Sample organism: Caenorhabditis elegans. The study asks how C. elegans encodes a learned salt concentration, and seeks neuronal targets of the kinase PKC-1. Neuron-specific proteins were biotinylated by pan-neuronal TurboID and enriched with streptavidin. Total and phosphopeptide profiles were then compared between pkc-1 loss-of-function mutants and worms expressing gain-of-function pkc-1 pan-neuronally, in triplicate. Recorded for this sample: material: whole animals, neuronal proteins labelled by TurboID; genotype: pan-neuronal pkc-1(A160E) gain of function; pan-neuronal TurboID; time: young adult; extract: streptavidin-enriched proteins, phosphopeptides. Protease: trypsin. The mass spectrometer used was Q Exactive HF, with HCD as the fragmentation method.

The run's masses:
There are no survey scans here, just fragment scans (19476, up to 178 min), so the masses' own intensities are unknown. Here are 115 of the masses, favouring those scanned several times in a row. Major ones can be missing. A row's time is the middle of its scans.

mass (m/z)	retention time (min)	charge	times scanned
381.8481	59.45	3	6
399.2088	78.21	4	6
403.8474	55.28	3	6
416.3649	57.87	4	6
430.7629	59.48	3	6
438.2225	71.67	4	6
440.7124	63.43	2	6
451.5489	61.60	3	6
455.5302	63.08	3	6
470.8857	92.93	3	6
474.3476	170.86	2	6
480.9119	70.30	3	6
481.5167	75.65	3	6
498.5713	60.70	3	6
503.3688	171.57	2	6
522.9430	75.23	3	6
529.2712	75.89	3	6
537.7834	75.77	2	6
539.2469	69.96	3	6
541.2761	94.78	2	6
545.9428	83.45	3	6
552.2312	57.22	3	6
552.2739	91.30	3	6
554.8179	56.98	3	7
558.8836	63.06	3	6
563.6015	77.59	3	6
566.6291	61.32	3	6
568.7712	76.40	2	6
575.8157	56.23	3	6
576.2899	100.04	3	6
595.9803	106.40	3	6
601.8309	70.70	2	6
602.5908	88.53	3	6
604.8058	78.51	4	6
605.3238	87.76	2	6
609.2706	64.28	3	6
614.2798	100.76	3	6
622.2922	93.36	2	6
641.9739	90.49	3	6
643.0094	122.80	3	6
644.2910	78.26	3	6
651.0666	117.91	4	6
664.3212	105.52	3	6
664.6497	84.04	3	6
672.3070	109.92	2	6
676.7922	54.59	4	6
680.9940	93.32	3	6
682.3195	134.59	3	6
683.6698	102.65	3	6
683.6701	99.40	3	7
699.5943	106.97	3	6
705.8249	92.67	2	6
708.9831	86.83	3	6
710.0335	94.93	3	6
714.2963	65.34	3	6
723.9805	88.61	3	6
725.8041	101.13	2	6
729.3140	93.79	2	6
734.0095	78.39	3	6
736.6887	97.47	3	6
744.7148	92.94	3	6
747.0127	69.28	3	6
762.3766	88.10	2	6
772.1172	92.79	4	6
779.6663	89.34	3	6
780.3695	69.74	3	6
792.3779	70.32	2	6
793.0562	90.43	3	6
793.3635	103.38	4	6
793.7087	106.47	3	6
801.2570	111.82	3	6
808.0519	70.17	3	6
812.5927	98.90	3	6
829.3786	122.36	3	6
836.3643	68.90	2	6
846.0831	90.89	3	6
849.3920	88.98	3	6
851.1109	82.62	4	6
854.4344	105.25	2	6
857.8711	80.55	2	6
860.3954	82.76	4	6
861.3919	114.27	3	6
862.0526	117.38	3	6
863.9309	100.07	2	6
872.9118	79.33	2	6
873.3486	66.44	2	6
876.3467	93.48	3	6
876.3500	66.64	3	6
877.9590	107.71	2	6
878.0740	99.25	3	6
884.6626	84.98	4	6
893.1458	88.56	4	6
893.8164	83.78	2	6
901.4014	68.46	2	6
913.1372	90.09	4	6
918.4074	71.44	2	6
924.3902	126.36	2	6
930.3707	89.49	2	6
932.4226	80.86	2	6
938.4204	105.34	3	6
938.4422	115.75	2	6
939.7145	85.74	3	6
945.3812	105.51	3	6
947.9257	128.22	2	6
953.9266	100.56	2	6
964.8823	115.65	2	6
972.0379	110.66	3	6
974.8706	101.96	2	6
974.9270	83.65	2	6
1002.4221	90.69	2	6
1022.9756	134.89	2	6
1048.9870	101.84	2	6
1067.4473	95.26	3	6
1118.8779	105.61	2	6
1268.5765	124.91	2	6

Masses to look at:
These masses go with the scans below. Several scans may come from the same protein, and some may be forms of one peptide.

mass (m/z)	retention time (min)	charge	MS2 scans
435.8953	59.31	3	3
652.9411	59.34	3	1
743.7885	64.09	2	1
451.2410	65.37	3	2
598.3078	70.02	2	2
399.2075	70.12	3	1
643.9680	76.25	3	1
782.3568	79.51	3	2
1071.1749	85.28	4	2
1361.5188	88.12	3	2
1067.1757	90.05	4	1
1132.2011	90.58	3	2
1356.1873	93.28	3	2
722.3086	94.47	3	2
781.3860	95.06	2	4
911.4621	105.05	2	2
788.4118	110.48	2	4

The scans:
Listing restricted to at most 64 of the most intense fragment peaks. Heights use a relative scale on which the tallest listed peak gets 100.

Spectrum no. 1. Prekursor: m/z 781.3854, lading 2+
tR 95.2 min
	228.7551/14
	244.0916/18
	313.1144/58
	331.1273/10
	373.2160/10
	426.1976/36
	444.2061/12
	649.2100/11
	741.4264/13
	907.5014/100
Call: DQSLLPS(+79.97)PTVAPTR, probability 90%
Source protein: Phosphoinositide phospholipase C (plc-1, A0A4V6M3C0)
Peak labels: 244.0916 is b2, 313.1144 is b3-18, 331.1273 is b3, 373.2160 is y3, 426.1976 is b4-18, 444.2061 is b4, 741.4264 is y7, 907.5014 is y9-98

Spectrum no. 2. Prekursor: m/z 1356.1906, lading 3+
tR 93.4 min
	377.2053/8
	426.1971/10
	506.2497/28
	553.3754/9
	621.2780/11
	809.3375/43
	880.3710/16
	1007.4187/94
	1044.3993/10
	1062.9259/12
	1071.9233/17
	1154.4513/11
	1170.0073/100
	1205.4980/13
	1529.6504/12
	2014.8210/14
Call: DQLS(+79.97)DDEEEEEEEAPVEPEEEKDDQYAGMDEETK, probability 90%
Source protein: SWI/SNF chromatin remodeling complex core catalytic subunit swsn-4 (swsn-4, G5EF53)
Peak labels: 377.2053 is y3, 426.1971 is b4-98, 506.2497 is y4, 621.2780 is y5, 809.3375 is y7, 880.3710 is y8, 1007.4187 is y17(2+), 1062.9259 is y18-18(2+), 1071.9233 is y18(2+), 1154.4513 is y10-17, 1170.0073 is y20(2+), 1205.4980 is y21(2+), 1529.6504 is y13

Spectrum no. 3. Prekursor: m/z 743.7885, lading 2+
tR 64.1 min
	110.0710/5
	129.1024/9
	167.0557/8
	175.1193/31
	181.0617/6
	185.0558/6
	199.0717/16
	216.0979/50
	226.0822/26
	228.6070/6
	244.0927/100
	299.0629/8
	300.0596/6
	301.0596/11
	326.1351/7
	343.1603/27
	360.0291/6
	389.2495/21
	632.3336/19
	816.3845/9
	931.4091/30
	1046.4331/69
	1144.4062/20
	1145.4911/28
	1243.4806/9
Call: NEVDDS(+79.97)DNETIR, probability 99%
Source protein: InTestinal NeureXin-like (itx-1, O45000)
Peak labels: 175.1193 is y1, 216.0979 is a2, 226.0822 is b2-18, 244.0927 is b2, 326.1351 is b3-17, 343.1603 is b3, 389.2495 is y3, 632.3336 is y5, 816.3845 is y7-98, 931.4091 is y8-98, 1046.4331 is y9-98, 1144.4062 is y9, 1243.4806 is y10

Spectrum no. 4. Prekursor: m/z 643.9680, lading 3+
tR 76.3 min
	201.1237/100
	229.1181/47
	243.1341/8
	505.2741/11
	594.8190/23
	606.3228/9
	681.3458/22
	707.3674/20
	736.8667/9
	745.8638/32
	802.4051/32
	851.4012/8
Call: DLLESRNS(+79.97)VETTTTQR, probability 55%; or DLLES(+79.97)RNSVETTTTQR, probability 35%
The fragments leave the site open.
Source protein: Protein pat-12 (pat-12, Q95QA6)
Peak labels for the leading candidate: 201.1237 is a2, 229.1181 is b2, 243.1341 is internal-LE, 505.2741 is y4, 606.3228 is y5, 681.3458 is y12-98(2+), 707.3674 is y6, 745.8638 is y13-98(2+), 802.4051 is y14-98(2+), 851.4012 is y14(2+)

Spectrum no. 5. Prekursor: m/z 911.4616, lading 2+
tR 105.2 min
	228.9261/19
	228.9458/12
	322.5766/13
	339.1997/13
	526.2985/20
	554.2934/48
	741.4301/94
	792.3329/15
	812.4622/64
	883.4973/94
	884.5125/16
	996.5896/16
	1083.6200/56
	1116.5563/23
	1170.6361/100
Call: ASLS(+79.97)GGVSSLAAPISTAPR, probability 55%; or AS(+79.97)LSGGVSSLAAPISTAPR, probability 30%
The fragments leave the site open.
Source protein: Probable coatomer subunit delta (copd-1, Q09236)
Peak labels for the leading candidate: 554.2934 is b7-98, 741.4301 is y7, 812.4622 is y8, 883.4973 is y9, 996.5896 is y10, 1083.6200 is y11, 1170.6361 is y12

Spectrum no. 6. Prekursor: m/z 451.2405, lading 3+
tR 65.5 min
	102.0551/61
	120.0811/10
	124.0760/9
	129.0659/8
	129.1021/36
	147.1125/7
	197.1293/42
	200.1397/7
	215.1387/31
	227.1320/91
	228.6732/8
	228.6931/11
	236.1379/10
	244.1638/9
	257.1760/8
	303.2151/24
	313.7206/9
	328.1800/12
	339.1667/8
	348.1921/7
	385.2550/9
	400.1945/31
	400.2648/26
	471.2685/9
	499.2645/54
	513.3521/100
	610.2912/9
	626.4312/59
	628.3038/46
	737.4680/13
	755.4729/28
Call: RSSS(+79.97)VEIIRPK, probability 40%; or RSS(+79.97)SVEIIRPK, probability 30%; or RS(+79.97)SSVEIIRPK, probability 30%
The fragments leave the site open.
Source protein: Phosphoinositide phospholipase C (plc-1, A0A4V6M3C0)
Peak labels for the leading candidate: 102.0551 is imm. E, 129.1021 is y1-18, 147.1125 is y1, 244.1638 is y2, 257.1760 is y4(2+), 313.7206 is y5(2+), 400.1945 is b4-98, 400.2648 is y3, 499.2645 is b5-98, 513.3521 is y4, 626.4312 is y5, 628.3038 is b6-98, 737.4680 is y6-18, 755.4729 is y6

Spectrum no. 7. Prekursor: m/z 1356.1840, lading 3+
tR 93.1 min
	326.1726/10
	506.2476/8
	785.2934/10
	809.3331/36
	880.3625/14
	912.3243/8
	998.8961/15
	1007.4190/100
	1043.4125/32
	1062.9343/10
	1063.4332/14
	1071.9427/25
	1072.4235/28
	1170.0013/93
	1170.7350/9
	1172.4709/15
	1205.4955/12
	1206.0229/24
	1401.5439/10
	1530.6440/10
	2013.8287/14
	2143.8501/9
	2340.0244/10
Same precursor as scan 2 and at about the same time. The peaks in common include scan 2's y4, y7, y8, y17(2+), y18(2+) and y20(2+).
Call: DQLS(+79.97)DDEEEEEEEAPVEPEEEKDDQYAGMDEETK, probability 90%
Source protein: SWI/SNF chromatin remodeling complex core catalytic subunit swsn-4 (swsn-4, G5EF53)
Peak labels: 326.1726 is internal-PVE, 506.2476 is y4, 785.2934 is b7-98, 809.3331 is y7, 880.3625 is y8, 998.8961 is y17-17(2+), 1007.4190 is y17(2+), 1062.9343 is y18-18(2+), 1063.4332 is y18-17(2+), 1071.9427 is y18(2+), 1170.0013 is y20(2+), 1401.5439 is y12, 2013.8287 is y17

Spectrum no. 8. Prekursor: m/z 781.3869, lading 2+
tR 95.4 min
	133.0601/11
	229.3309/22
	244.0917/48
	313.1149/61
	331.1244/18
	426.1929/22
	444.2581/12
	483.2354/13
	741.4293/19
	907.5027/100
The same precursor as scan 1 and at about the same time. Shared peaks include that scan's b2, b3 and y7.
Call: DQSLLPS(+79.97)PTVAPTR, probability 90%
Source protein: Phosphoinositide phospholipase C (plc-1, A0A4V6M3C0)
Peak labels: 244.0917 is b2, 313.1149 is b3-18, 331.1244 is b3, 426.1929 is b4-18, 444.2581 is y4, 741.4293 is y7, 907.5027 is y9-98

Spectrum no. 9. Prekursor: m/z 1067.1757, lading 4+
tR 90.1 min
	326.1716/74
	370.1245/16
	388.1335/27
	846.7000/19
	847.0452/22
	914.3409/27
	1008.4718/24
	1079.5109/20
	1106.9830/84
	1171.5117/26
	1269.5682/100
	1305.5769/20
Compared with scan 2, the neutral mass is about 199.12 Da heavier. Moved by the same mass, divided by the ion's charge: that scan's y7 to 1008.4718 (y9 here), y8 to 1079.5109 (y10 here), y17(2+) to 1106.9830 (y19(2+) here), y20(2+) to 1269.5682 (y22(2+) here).
Call: DQLS(+79.97)DDEEEEEEEAPVEPEEEKDDQYAGMDEETKAK, probability 60%; or something unlisted, probability 40%
Source protein: SWI/SNF chromatin remodeling complex core catalytic subunit swsn-4 (swsn-4, G5EF53), if the peptide is right
Peak labels: 326.1716 is internal-PVE, 914.3409 is b8-98, 1008.4718 is y9, 1079.5109 is y10, 1106.9830 is y19(2+), 1171.5117 is y20(2+), 1269.5682 is y22(2+)

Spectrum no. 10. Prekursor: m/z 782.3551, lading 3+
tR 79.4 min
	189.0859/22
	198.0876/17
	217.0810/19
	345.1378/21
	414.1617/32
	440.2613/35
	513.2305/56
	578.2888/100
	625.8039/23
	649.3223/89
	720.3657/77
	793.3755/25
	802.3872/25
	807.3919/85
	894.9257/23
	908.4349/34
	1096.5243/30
Call: SEQSVIGQVS(+79.97)PGSTTSAAGTSSAR, probability 80%; or SEQS(+79.97)VIGQVSPGSTTSAAGTSSAR, probability 5%
The fragments leave the site open.
Source protein: GBD/FH3 domain-containing protein (frl-1, A0A7R9SVK3)
Peak labels for the leading candidate: 189.0859 is a2, 217.0810 is b2, 345.1378 is b3, 414.1617 is b4-18, 513.2305 is b5-18, 578.2888 is y6, 625.8039 is y14(2+), 649.3223 is y7, 720.3657 is y8, 802.3872 is y18-98(2+), 807.3919 is y9, 908.4349 is y10, 1096.5243 is y12

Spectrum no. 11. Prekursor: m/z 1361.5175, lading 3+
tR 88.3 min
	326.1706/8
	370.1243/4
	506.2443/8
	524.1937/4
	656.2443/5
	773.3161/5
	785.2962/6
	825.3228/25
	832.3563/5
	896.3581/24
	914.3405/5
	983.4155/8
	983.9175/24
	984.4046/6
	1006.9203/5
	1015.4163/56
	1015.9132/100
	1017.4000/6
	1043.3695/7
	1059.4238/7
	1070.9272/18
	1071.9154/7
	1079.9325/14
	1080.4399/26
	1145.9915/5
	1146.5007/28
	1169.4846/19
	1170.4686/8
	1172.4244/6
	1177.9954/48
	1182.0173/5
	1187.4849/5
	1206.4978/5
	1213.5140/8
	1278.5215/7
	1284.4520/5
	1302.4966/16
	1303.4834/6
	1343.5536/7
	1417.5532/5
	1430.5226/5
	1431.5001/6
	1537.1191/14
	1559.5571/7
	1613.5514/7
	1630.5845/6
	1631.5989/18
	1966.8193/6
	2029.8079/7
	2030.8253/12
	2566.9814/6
Against scan 2, the neutral mass is about 15.98 Da heavier. Recurring here: that scan's y4. Moved by the same mass, divided by the ion's charge: that scan's y7 to 825.3228, y8 to 896.3581, y17(2+) to 1015.4163, y18(2+) to 1079.9325, y20(2+) to 1177.9954.
Call: DQLS(+79.97)DDEEEEEEEAPVEPEEEKDDQYAGM(+15.99)DEETK, probability 99%
Source protein: SWI/SNF chromatin remodeling complex core catalytic subunit swsn-4 (swsn-4, G5EF53)
Peak labels: 326.1706 is internal-PVE, 506.2443 is y4, 656.2443 is b6-98, 773.3161 is y13(2+), 785.2962 is b7-98, 825.3228 is y7, 896.3581 is y8, 914.3405 is b8-98, 983.4155 is y17-64(2+), 1015.4163 is y17(2+), 1015.9132 is y17(2+) 13C, 1043.3695 is b9-98, 1059.4238 is y9, 1070.9272 is y18-18(2+), 1079.9325 is y18(2+), 1080.4399 is y18(2+) 13C, 1145.9915 is y20-64(2+), 1169.4846 is y10-18, 1170.4686 is y10-17, 1172.4244 is b10-98, 1177.9954 is y20(2+), 1187.4849 is y10, 1213.5140 is y21(2+), 1302.4966 is y11, 1417.5532 is y12, 1430.5226 is b12-98, 1559.5571 is b13-98, 1630.5845 is b14-98, 2029.8079 is y17, 2030.8253 is y17 13C

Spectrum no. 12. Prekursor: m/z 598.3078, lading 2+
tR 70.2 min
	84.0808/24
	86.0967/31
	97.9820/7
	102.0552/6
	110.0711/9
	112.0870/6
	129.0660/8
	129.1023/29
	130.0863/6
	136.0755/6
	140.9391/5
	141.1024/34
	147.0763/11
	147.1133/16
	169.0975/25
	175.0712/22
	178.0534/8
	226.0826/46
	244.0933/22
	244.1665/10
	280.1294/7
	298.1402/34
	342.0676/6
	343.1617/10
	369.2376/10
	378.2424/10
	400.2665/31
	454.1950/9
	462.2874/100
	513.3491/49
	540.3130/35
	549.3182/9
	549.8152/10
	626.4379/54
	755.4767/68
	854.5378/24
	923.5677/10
Call: SSS(+79.97)VEIIRPK, probability 99%
Source protein: Phosphoinositide phospholipase C (plc-1, A0A4V6M3C0)
Peak labels: 84.0808 is imm. K-17, 86.0967 is imm. L/I, 102.0552 is imm. E, 112.0870 is imm. R-17, 129.1023 is y1-18, 130.0863 is y1-17, 147.0763 is a2, 147.1133 is y1, 175.0712 is b2, 244.0933 is b3-98, 244.1665 is y2, 342.0676 is b3, 343.1617 is b4-98, 369.2376 is y6-18(2+), 378.2424 is y6(2+), 400.2665 is y3, 462.2874 is y8-98(2+), 513.3491 is y4, 549.3182 is precursor-98(2+), 549.8152 is precursor-98(2+) 13C, 626.4379 is y5, 755.4767 is y6, 854.5378 is y7, 923.5677 is y8-98

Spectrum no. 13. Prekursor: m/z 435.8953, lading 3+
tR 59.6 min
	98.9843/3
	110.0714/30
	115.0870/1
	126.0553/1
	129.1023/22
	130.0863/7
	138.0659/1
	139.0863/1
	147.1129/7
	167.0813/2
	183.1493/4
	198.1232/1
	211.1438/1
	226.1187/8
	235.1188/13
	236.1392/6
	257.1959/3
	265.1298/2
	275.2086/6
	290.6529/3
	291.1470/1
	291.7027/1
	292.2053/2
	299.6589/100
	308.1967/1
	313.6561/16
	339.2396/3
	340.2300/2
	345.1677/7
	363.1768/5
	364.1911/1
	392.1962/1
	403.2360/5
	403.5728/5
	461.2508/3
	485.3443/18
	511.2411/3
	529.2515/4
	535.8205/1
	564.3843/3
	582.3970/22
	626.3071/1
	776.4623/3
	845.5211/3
Call: HPQPS(+79.97)PPPIKK, probability 99%
Source protein: InTestinal NeureXin-like (itx-1, O45000)
Peak labels: 110.0714 is imm. H, 129.1023 is y1-18, 130.0863 is y1-17, 147.1129 is y1, 183.1493 is internal-PI-28, 198.1232 is internal-PQ-28, 211.1438 is internal-PI, 226.1187 is internal-PQ, 235.1188 is b2, 257.1959 is y2-18, 265.1298 is b5-98(2+), 275.2086 is y2, 291.7027 is y5(2+), 308.1967 is internal-PPI, 313.6561 is b6-98(2+), 339.2396 is internal-PIK, 340.2300 is y6(2+), 345.1677 is b3-18, 363.1768 is b3, 403.2360 is precursor-98(3+), 403.5728 is precursor-98(3+) 13C, 485.3443 is y4, 529.2515 is b5-98, 535.8205 is y10-98(2+), 582.3970 is y5, 626.3071 is b6-98, 845.5211 is y8-98

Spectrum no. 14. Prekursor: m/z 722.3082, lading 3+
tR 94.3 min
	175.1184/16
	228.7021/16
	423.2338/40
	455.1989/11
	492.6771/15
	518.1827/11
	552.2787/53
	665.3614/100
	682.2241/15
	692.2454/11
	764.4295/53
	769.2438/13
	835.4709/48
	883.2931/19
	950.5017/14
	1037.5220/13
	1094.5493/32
Call: RDS(+79.97)NESNTSGSDAVLEFTR, probability 98%
Source protein: Phosphoinositide phospholipase C (plc-1, A0A4V6M3C0)
Peak labels: 175.1184 is y1, 423.2338 is y3, 455.1989 is b4-98, 492.6771 is b8(2+), 552.2787 is y4, 665.3614 is y5, 682.2241 is b5, 692.2454 is b13-18(2+), 764.4295 is y6, 769.2438 is b6, 835.4709 is y7, 883.2931 is b7, 950.5017 is y8, 1037.5220 is y9, 1094.5493 is y10

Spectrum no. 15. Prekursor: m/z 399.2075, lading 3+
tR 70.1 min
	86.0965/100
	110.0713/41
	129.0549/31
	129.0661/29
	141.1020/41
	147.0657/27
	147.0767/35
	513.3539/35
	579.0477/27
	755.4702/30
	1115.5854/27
Call: S(+79.97)SSVEIIRPK, probability 25%; or SS(+79.97)SVEIIRPK, probability 20%; or SSS(+79.97)VEIIRPK, probability 15%; or something unlisted, probability 40%
The fragments leave the site open.
Source protein: Phosphoinositide phospholipase C (plc-1, A0A4V6M3C0), if the peptide is right
Peak labels for the leading candidate: 86.0965 is imm. L/I, 513.3539 is y4, 755.4702 is y6

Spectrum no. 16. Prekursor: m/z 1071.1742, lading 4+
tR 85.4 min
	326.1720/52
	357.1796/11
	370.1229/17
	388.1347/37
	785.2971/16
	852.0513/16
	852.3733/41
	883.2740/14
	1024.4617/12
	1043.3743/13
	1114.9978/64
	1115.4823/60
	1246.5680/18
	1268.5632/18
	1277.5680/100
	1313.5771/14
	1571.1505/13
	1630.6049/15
Compared with scan 11, this peptide measures about 199.14 Da heavier. Shifted by that mass, divided by the ion's charge: that scan's y7 to 1024.4617 (y9 here), y17(2+) to 1114.9978 (y19(2+) here), y20(2+) to 1277.5680 (y22(2+) here).
Call: DQLS(+79.97)DDEEEEEEEAPVEPEEEKDDQYAGM(+15.99)DEETKAK, probability 60%; or something unlisted, probability 40%
Source protein: SWI/SNF chromatin remodeling complex core catalytic subunit swsn-4 (swsn-4, G5EF53), if the peptide is right
Peak labels: 326.1720 is internal-PVE, 357.1796 is b3, 388.1347 is internal-EEE, 785.2971 is b7-98, 852.0513 is y22(3+), 883.2740 is b7, 1024.4617 is y9, 1043.3743 is b9-98, 1114.9978 is y19(2+), 1268.5632 is y22-18(2+), 1277.5680 is y22(2+), 1571.1505 is y27(2+), 1630.6049 is b14-98

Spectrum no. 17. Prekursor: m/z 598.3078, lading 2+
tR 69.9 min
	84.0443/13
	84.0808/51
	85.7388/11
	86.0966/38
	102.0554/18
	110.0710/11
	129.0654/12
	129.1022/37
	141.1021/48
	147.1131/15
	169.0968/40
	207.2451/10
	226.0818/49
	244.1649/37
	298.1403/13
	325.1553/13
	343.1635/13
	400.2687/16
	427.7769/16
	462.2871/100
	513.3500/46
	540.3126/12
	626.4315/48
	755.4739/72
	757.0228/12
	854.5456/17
The same precursor as scan 12 and at about the same time. Shared peaks include scan 12's y1, y2, y3, y4, y5, y6 and y7.
Call: SSS(+79.97)VEIIRPK, probability 80%; or S(+79.97)SSVEIIRPK, probability 10%; or SS(+79.97)SVEIIRPK, probability 5%
The fragments leave the site open.
Source protein: Phosphoinositide phospholipase C (plc-1, A0A4V6M3C0)
Peak labels for the leading candidate: 84.0443 is imm. E-18, 84.0808 is imm. K-17, 86.0966 is imm. L/I, 102.0554 is imm. E, 129.1022 is y1-18, 147.1131 is y1, 244.1649 is y2, 343.1635 is b4-98, 400.2687 is y3, 427.7769 is y7(2+), 462.2871 is y8-98(2+), 513.3500 is y4, 626.4315 is y5, 755.4739 is y6, 854.5456 is y7

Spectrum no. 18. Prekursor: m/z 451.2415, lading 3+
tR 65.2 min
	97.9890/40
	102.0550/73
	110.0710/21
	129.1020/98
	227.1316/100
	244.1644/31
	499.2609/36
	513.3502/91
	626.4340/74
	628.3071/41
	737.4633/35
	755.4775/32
Call: RSSS(+79.97)VEIIRPK, probability 35%; or RS(+79.97)SSVEIIRPK, probability 30%; or RSS(+79.97)SVEIIRPK, probability 30%
The fragments leave the site open.
Source protein: Phosphoinositide phospholipase C (plc-1, A0A4V6M3C0)
Peak labels for the leading candidate: 102.0550 is imm. E, 129.1020 is y1-18, 244.1644 is y2, 499.2609 is b5-98, 513.3502 is y4, 626.4340 is y5, 628.3071 is b6-98, 737.4633 is y6-18, 755.4775 is y6

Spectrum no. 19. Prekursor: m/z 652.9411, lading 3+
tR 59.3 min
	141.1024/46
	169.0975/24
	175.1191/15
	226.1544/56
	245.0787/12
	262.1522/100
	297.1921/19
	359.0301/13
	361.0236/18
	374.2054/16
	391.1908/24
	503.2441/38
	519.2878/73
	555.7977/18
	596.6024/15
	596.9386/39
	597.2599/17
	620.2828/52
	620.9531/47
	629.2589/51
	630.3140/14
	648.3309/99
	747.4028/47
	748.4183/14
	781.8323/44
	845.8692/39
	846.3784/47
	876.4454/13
Call: APKS(+79.97)DEEDEEVEKESR, probability 99%
Source protein: Helicase ARIP4 (rad-54.l2, Q18241)
Peak labels: 141.1024 is a2, 169.0975 is b2, 175.1191 is y1, 226.1544 is internal-PK, 245.0787 is internal-DE, 262.1522 is y2, 297.1921 is b3, 374.2054 is y6(2+), 391.1908 is y3, 503.2441 is y8(2+), 519.2878 is y4, 620.2828 is precursor-98(3+), 629.2589 is y15(3+), 630.3140 is y5-18, 648.3309 is y5, 747.4028 is y6, 781.8323 is y13-98(2+), 845.8692 is y14-98(2+), 846.3784 is y14-98(2+) 13C, 876.4454 is y7

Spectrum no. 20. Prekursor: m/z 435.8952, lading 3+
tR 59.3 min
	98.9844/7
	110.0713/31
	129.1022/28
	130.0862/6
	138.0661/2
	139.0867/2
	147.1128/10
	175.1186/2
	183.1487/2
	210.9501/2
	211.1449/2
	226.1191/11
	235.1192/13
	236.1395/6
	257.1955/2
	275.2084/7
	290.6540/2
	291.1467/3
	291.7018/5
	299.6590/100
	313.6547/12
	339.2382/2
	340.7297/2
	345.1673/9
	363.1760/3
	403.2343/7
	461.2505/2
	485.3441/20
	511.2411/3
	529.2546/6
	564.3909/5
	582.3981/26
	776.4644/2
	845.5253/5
The same precursor as scan 13 and at about the same time. Shared peaks include that scan's b2, b3, y1, y2, y4, y5 and y5(2+).
Call: HPQPS(+79.97)PPPIKK, probability 99%
Source protein: InTestinal NeureXin-like (itx-1, O45000)
Peak labels: 110.0713 is imm. H, 129.1022 is y1-18, 130.0862 is y1-17, 147.1128 is y1, 183.1487 is internal-PI-28, 211.1449 is internal-PI, 226.1191 is internal-PQ, 235.1192 is b2, 257.1955 is y2-18, 275.2084 is y2, 291.7018 is y5(2+), 313.6547 is b6-98(2+), 339.2382 is internal-PIK, 345.1673 is b3-18, 363.1760 is b3, 403.2343 is precursor-98(3+), 485.3441 is y4, 529.2546 is b5-98, 582.3981 is y5, 845.5253 is y8-98

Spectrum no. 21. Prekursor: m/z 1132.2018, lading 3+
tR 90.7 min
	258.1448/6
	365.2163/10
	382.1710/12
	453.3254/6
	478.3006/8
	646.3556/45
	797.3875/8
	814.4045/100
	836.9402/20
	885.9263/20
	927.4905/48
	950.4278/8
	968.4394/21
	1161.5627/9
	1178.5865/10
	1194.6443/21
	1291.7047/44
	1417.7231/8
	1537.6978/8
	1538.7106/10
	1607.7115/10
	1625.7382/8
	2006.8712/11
Call: QSQHLSASEPITEESPS(+79.97)AGSPPAVLPNQAEQK, probability 45%; or QSQHLSASEPITEESPSAGS(+79.97)PPAVLPNQAEQK, probability 40%
The fragments leave the site open.
Source protein: Phosphoinositide phospholipase C (plc-1, A0A4V6M3C0)
Peak labels for the leading candidate: 258.1448 is y2-17, 365.2163 is internal-PPAV, 478.3006 is internal-PPAVL, 646.3556 is y12(2+), 797.3875 is y7-17, 814.4045 is y7, 836.9402 is y17-98(2+), 885.9263 is y17(2+), 927.4905 is y8, 950.4278 is b9-18, 968.4394 is b9, 1161.5627 is b11-17, 1178.5865 is b11, 1194.6443 is y11, 1291.7047 is y12, 1537.6978 is b14, 1538.7106 is b14 13C, 1607.7115 is b15-17

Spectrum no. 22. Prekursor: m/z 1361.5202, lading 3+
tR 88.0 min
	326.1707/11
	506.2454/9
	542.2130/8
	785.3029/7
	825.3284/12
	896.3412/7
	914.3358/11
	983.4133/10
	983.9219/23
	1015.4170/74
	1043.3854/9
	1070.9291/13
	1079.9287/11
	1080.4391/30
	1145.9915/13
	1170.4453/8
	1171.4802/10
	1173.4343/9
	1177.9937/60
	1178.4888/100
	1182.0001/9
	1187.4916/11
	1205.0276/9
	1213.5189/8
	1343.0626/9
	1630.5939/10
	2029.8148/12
Same precursor as scan 11 and at about the same time. Recurring here: scan 11's y4, y7, y10, y17, y17(2+), y18(2+), y20(2+) and y21(2+).
Call: DQLS(+79.97)DDEEEEEEEAPVEPEEEKDDQYAGM(+15.99)DEETK, probability 90%
Source protein: SWI/SNF chromatin remodeling complex core catalytic subunit swsn-4 (swsn-4, G5EF53)
Peak labels: 326.1707 is internal-PVE, 506.2454 is y4, 785.3029 is b7-98, 825.3284 is y7, 914.3358 is b8-98, 983.4133 is y17-64(2+), 983.9219 is y17-64(2+) 13C, 1015.4170 is y17(2+), 1043.3854 is b9-98, 1070.9291 is y18-18(2+), 1079.9287 is y18(2+), 1145.9915 is y20-64(2+), 1177.9937 is y20(2+), 1178.4888 is y20(2+) 13C, 1187.4916 is y10, 1213.5189 is y21(2+), 1630.5939 is b14-98, 2029.8148 is y17

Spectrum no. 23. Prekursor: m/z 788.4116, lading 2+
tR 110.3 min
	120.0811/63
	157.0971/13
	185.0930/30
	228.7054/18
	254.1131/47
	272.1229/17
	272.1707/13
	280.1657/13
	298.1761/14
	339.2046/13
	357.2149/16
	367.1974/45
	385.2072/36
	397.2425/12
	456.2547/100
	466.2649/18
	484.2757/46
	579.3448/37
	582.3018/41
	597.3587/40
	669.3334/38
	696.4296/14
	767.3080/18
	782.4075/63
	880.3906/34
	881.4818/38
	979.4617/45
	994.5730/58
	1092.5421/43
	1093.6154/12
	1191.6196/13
Call: SPSLVLVISGS(+79.97)PSPR, probability 90%
Source protein: SPerm CHromatin enriched (spch-3, P91497)
Peak labels: 157.0971 is a2, 185.0930 is b2, 254.1131 is b3-18, 272.1229 is b3, 272.1707 is y2, 280.1657 is internal-PSL-18, 298.1761 is internal-PSL, 357.2149 is a4, 367.1974 is b4-18, 385.2072 is b4, 397.2425 is internal-PSLV, 456.2547 is y4, 466.2649 is b5-18, 484.2757 is b5, 579.3448 is b6-18, 582.3018 is y6-98, 597.3587 is b6, 669.3334 is y7-98, 696.4296 is b7, 767.3080 is y7, 782.4075 is y8-98, 880.3906 is y8, 881.4818 is y9-98, 979.4617 is y9, 994.5730 is y10-98, 1092.5421 is y10, 1191.6196 is y11

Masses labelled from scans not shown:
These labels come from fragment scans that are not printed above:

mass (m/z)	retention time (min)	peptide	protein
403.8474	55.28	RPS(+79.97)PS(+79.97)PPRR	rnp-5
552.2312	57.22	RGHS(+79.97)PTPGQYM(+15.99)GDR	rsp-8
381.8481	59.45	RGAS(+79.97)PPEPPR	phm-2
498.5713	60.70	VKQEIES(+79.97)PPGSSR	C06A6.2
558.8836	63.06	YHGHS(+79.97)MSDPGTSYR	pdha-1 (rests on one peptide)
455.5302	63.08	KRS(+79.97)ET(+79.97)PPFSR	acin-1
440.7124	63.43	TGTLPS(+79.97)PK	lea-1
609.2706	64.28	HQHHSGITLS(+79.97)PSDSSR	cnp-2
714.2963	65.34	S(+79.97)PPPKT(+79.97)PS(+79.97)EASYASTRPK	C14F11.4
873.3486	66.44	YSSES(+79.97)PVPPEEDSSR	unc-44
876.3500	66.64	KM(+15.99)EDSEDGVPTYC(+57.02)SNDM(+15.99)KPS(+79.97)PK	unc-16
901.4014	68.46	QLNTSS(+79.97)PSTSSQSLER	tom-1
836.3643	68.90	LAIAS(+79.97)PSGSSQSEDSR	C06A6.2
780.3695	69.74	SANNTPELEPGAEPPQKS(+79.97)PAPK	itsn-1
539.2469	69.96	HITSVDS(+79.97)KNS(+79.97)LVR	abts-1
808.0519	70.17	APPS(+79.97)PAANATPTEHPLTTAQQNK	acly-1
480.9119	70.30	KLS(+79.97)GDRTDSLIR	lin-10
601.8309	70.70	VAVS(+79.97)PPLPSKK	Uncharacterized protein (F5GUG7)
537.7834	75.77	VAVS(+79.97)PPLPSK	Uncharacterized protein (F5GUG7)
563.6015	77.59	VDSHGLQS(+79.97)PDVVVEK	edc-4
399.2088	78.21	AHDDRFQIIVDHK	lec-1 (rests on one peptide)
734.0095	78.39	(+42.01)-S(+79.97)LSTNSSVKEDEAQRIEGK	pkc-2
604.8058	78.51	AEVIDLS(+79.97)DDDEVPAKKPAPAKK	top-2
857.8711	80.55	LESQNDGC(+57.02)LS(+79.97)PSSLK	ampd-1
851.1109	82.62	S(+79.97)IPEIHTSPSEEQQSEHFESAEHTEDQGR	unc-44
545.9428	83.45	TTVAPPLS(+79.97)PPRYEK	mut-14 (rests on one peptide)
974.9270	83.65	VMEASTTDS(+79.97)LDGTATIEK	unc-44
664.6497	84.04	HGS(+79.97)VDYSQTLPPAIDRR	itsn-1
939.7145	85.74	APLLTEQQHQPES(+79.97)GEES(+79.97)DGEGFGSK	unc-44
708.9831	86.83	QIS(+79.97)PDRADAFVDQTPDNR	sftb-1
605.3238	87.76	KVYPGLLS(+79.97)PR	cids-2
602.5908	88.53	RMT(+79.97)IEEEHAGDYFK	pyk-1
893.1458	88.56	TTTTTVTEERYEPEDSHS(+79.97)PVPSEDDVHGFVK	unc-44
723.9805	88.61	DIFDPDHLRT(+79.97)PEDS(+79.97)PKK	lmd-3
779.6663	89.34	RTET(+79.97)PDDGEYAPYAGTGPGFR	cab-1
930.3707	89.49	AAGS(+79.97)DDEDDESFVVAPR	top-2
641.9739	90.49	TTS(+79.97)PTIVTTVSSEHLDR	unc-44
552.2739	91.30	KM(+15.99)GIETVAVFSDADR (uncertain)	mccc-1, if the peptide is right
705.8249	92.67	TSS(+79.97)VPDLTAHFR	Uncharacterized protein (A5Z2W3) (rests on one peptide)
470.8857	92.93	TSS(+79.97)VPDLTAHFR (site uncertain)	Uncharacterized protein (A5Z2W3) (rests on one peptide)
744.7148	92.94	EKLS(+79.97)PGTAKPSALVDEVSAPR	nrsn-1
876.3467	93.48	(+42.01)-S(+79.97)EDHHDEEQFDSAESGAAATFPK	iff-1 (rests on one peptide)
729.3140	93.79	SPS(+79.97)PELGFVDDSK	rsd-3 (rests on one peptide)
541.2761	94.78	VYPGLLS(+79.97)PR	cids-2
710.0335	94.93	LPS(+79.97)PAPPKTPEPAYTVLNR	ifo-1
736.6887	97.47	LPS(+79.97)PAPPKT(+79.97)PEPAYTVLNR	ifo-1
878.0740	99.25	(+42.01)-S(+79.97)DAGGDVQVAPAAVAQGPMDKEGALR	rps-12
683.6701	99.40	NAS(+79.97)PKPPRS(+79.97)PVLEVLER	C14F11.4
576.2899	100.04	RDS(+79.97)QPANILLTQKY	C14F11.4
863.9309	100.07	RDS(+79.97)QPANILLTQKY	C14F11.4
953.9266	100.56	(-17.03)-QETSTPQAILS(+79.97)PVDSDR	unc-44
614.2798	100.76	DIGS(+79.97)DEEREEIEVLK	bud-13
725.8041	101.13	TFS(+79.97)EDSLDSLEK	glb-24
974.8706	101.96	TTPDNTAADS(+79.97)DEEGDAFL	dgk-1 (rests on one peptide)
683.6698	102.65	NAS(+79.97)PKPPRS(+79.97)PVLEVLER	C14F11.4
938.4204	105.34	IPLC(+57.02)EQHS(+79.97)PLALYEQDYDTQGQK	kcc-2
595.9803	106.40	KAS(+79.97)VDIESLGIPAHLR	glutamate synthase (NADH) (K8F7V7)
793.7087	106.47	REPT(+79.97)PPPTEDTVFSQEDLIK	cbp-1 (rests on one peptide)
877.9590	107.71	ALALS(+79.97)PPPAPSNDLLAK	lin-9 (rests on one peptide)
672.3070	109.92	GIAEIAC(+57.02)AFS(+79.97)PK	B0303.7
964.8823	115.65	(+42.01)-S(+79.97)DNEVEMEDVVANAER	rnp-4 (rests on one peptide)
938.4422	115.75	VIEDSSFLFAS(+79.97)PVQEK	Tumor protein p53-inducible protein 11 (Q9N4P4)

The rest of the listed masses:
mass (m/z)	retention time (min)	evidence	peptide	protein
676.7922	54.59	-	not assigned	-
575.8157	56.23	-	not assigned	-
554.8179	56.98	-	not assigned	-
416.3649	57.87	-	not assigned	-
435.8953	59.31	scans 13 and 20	HPQPS(+79.97)PPPIKK	itx-1
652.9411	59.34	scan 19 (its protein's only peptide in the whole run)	APKS(+79.97)DEEDEEVEKESR	rad-54.l2 (rests on one peptide)
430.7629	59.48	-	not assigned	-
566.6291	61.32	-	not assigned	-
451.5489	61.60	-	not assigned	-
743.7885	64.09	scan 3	NEVDDS(+79.97)DNETIR	itx-1
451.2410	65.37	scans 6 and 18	RSSS(+79.97)VEIIRPK (site uncertain)	plc-1
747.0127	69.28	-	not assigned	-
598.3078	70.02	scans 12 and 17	SSS(+79.97)VEIIRPK	plc-1
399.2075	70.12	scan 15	S(+79.97)SSVEIIRPK (only a guess)	plc-1, if the peptide is right
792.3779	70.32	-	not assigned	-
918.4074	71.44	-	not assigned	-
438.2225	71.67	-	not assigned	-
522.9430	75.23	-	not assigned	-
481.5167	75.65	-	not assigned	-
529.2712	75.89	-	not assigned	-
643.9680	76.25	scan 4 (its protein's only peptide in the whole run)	DLLESRNS(+79.97)VETTTTQR (site uncertain)	pat-12 (rests on one peptide)
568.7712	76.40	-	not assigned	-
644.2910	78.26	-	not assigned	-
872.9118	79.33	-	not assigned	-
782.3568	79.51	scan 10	SEQSVIGQVS(+79.97)PGSTTSAAGTSSAR (site uncertain)	frl-1
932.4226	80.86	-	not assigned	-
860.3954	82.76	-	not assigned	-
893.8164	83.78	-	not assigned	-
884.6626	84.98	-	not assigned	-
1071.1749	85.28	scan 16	DQLS(+79.97)DDEEEEEEEAPVEPEEEKDDQYAGM(+15.99)DEETKAK (uncertain)	swsn-4, if the peptide is right
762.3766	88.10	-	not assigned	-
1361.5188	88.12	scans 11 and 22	DQLS(+79.97)DDEEEEEEEAPVEPEEEKDDQYAGM(+15.99)DEETK	swsn-4
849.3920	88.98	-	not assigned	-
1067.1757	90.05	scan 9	DQLS(+79.97)DDEEEEEEEAPVEPEEEKDDQYAGMDEETKAK (uncertain)	swsn-4, if the peptide is right
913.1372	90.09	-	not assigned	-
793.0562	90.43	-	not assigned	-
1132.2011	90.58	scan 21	QSQHLSASEPITEESPS(+79.97)AGSPPAVLPNQAEQK (site uncertain)	plc-1
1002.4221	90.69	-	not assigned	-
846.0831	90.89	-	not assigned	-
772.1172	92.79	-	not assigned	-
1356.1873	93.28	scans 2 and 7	DQLS(+79.97)DDEEEEEEEAPVEPEEEKDDQYAGMDEETK	swsn-4
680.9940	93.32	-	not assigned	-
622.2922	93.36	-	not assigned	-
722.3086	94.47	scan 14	RDS(+79.97)NESNTSGSDAVLEFTR	plc-1
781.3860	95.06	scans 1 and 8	DQSLLPS(+79.97)PTVAPTR	plc-1
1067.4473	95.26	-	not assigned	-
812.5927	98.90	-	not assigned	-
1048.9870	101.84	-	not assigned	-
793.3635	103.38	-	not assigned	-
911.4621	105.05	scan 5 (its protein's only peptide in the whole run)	ASLS(+79.97)GGVSSLAAPISTAPR (site uncertain)	copd-1 (rests on one peptide)
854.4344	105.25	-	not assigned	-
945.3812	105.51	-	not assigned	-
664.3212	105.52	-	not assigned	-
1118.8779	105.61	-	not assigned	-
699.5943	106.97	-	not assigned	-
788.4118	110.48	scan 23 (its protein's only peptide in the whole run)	SPSLVLVISGS(+79.97)PSPR	spch-3 (rests on one peptide)
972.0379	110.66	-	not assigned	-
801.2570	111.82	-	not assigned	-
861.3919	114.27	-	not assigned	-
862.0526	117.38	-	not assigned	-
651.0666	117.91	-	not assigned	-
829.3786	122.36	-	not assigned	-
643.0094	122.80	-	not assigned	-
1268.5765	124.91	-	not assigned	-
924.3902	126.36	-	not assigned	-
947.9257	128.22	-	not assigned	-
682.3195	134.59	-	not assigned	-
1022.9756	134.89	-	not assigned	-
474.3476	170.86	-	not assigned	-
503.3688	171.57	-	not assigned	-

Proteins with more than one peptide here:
- Scans 1, 6, 8, 12, 14, 17, 18 and 21: 5 peptides of Phosphoinositide phospholipase C (plc-1, A0A4V6M3C0). These scans cover residues 623-636, 865-896, 1018-1028 and 1094-1112 of its 3554 residues. Scan 15 may belong here too.
- Scans 3, 13 and 20: 2 peptides of InTestinal NeureXin-like (itx-1, O45000). These scans cover residues 1506-1516 and 1561-1572 of its 1645 residues.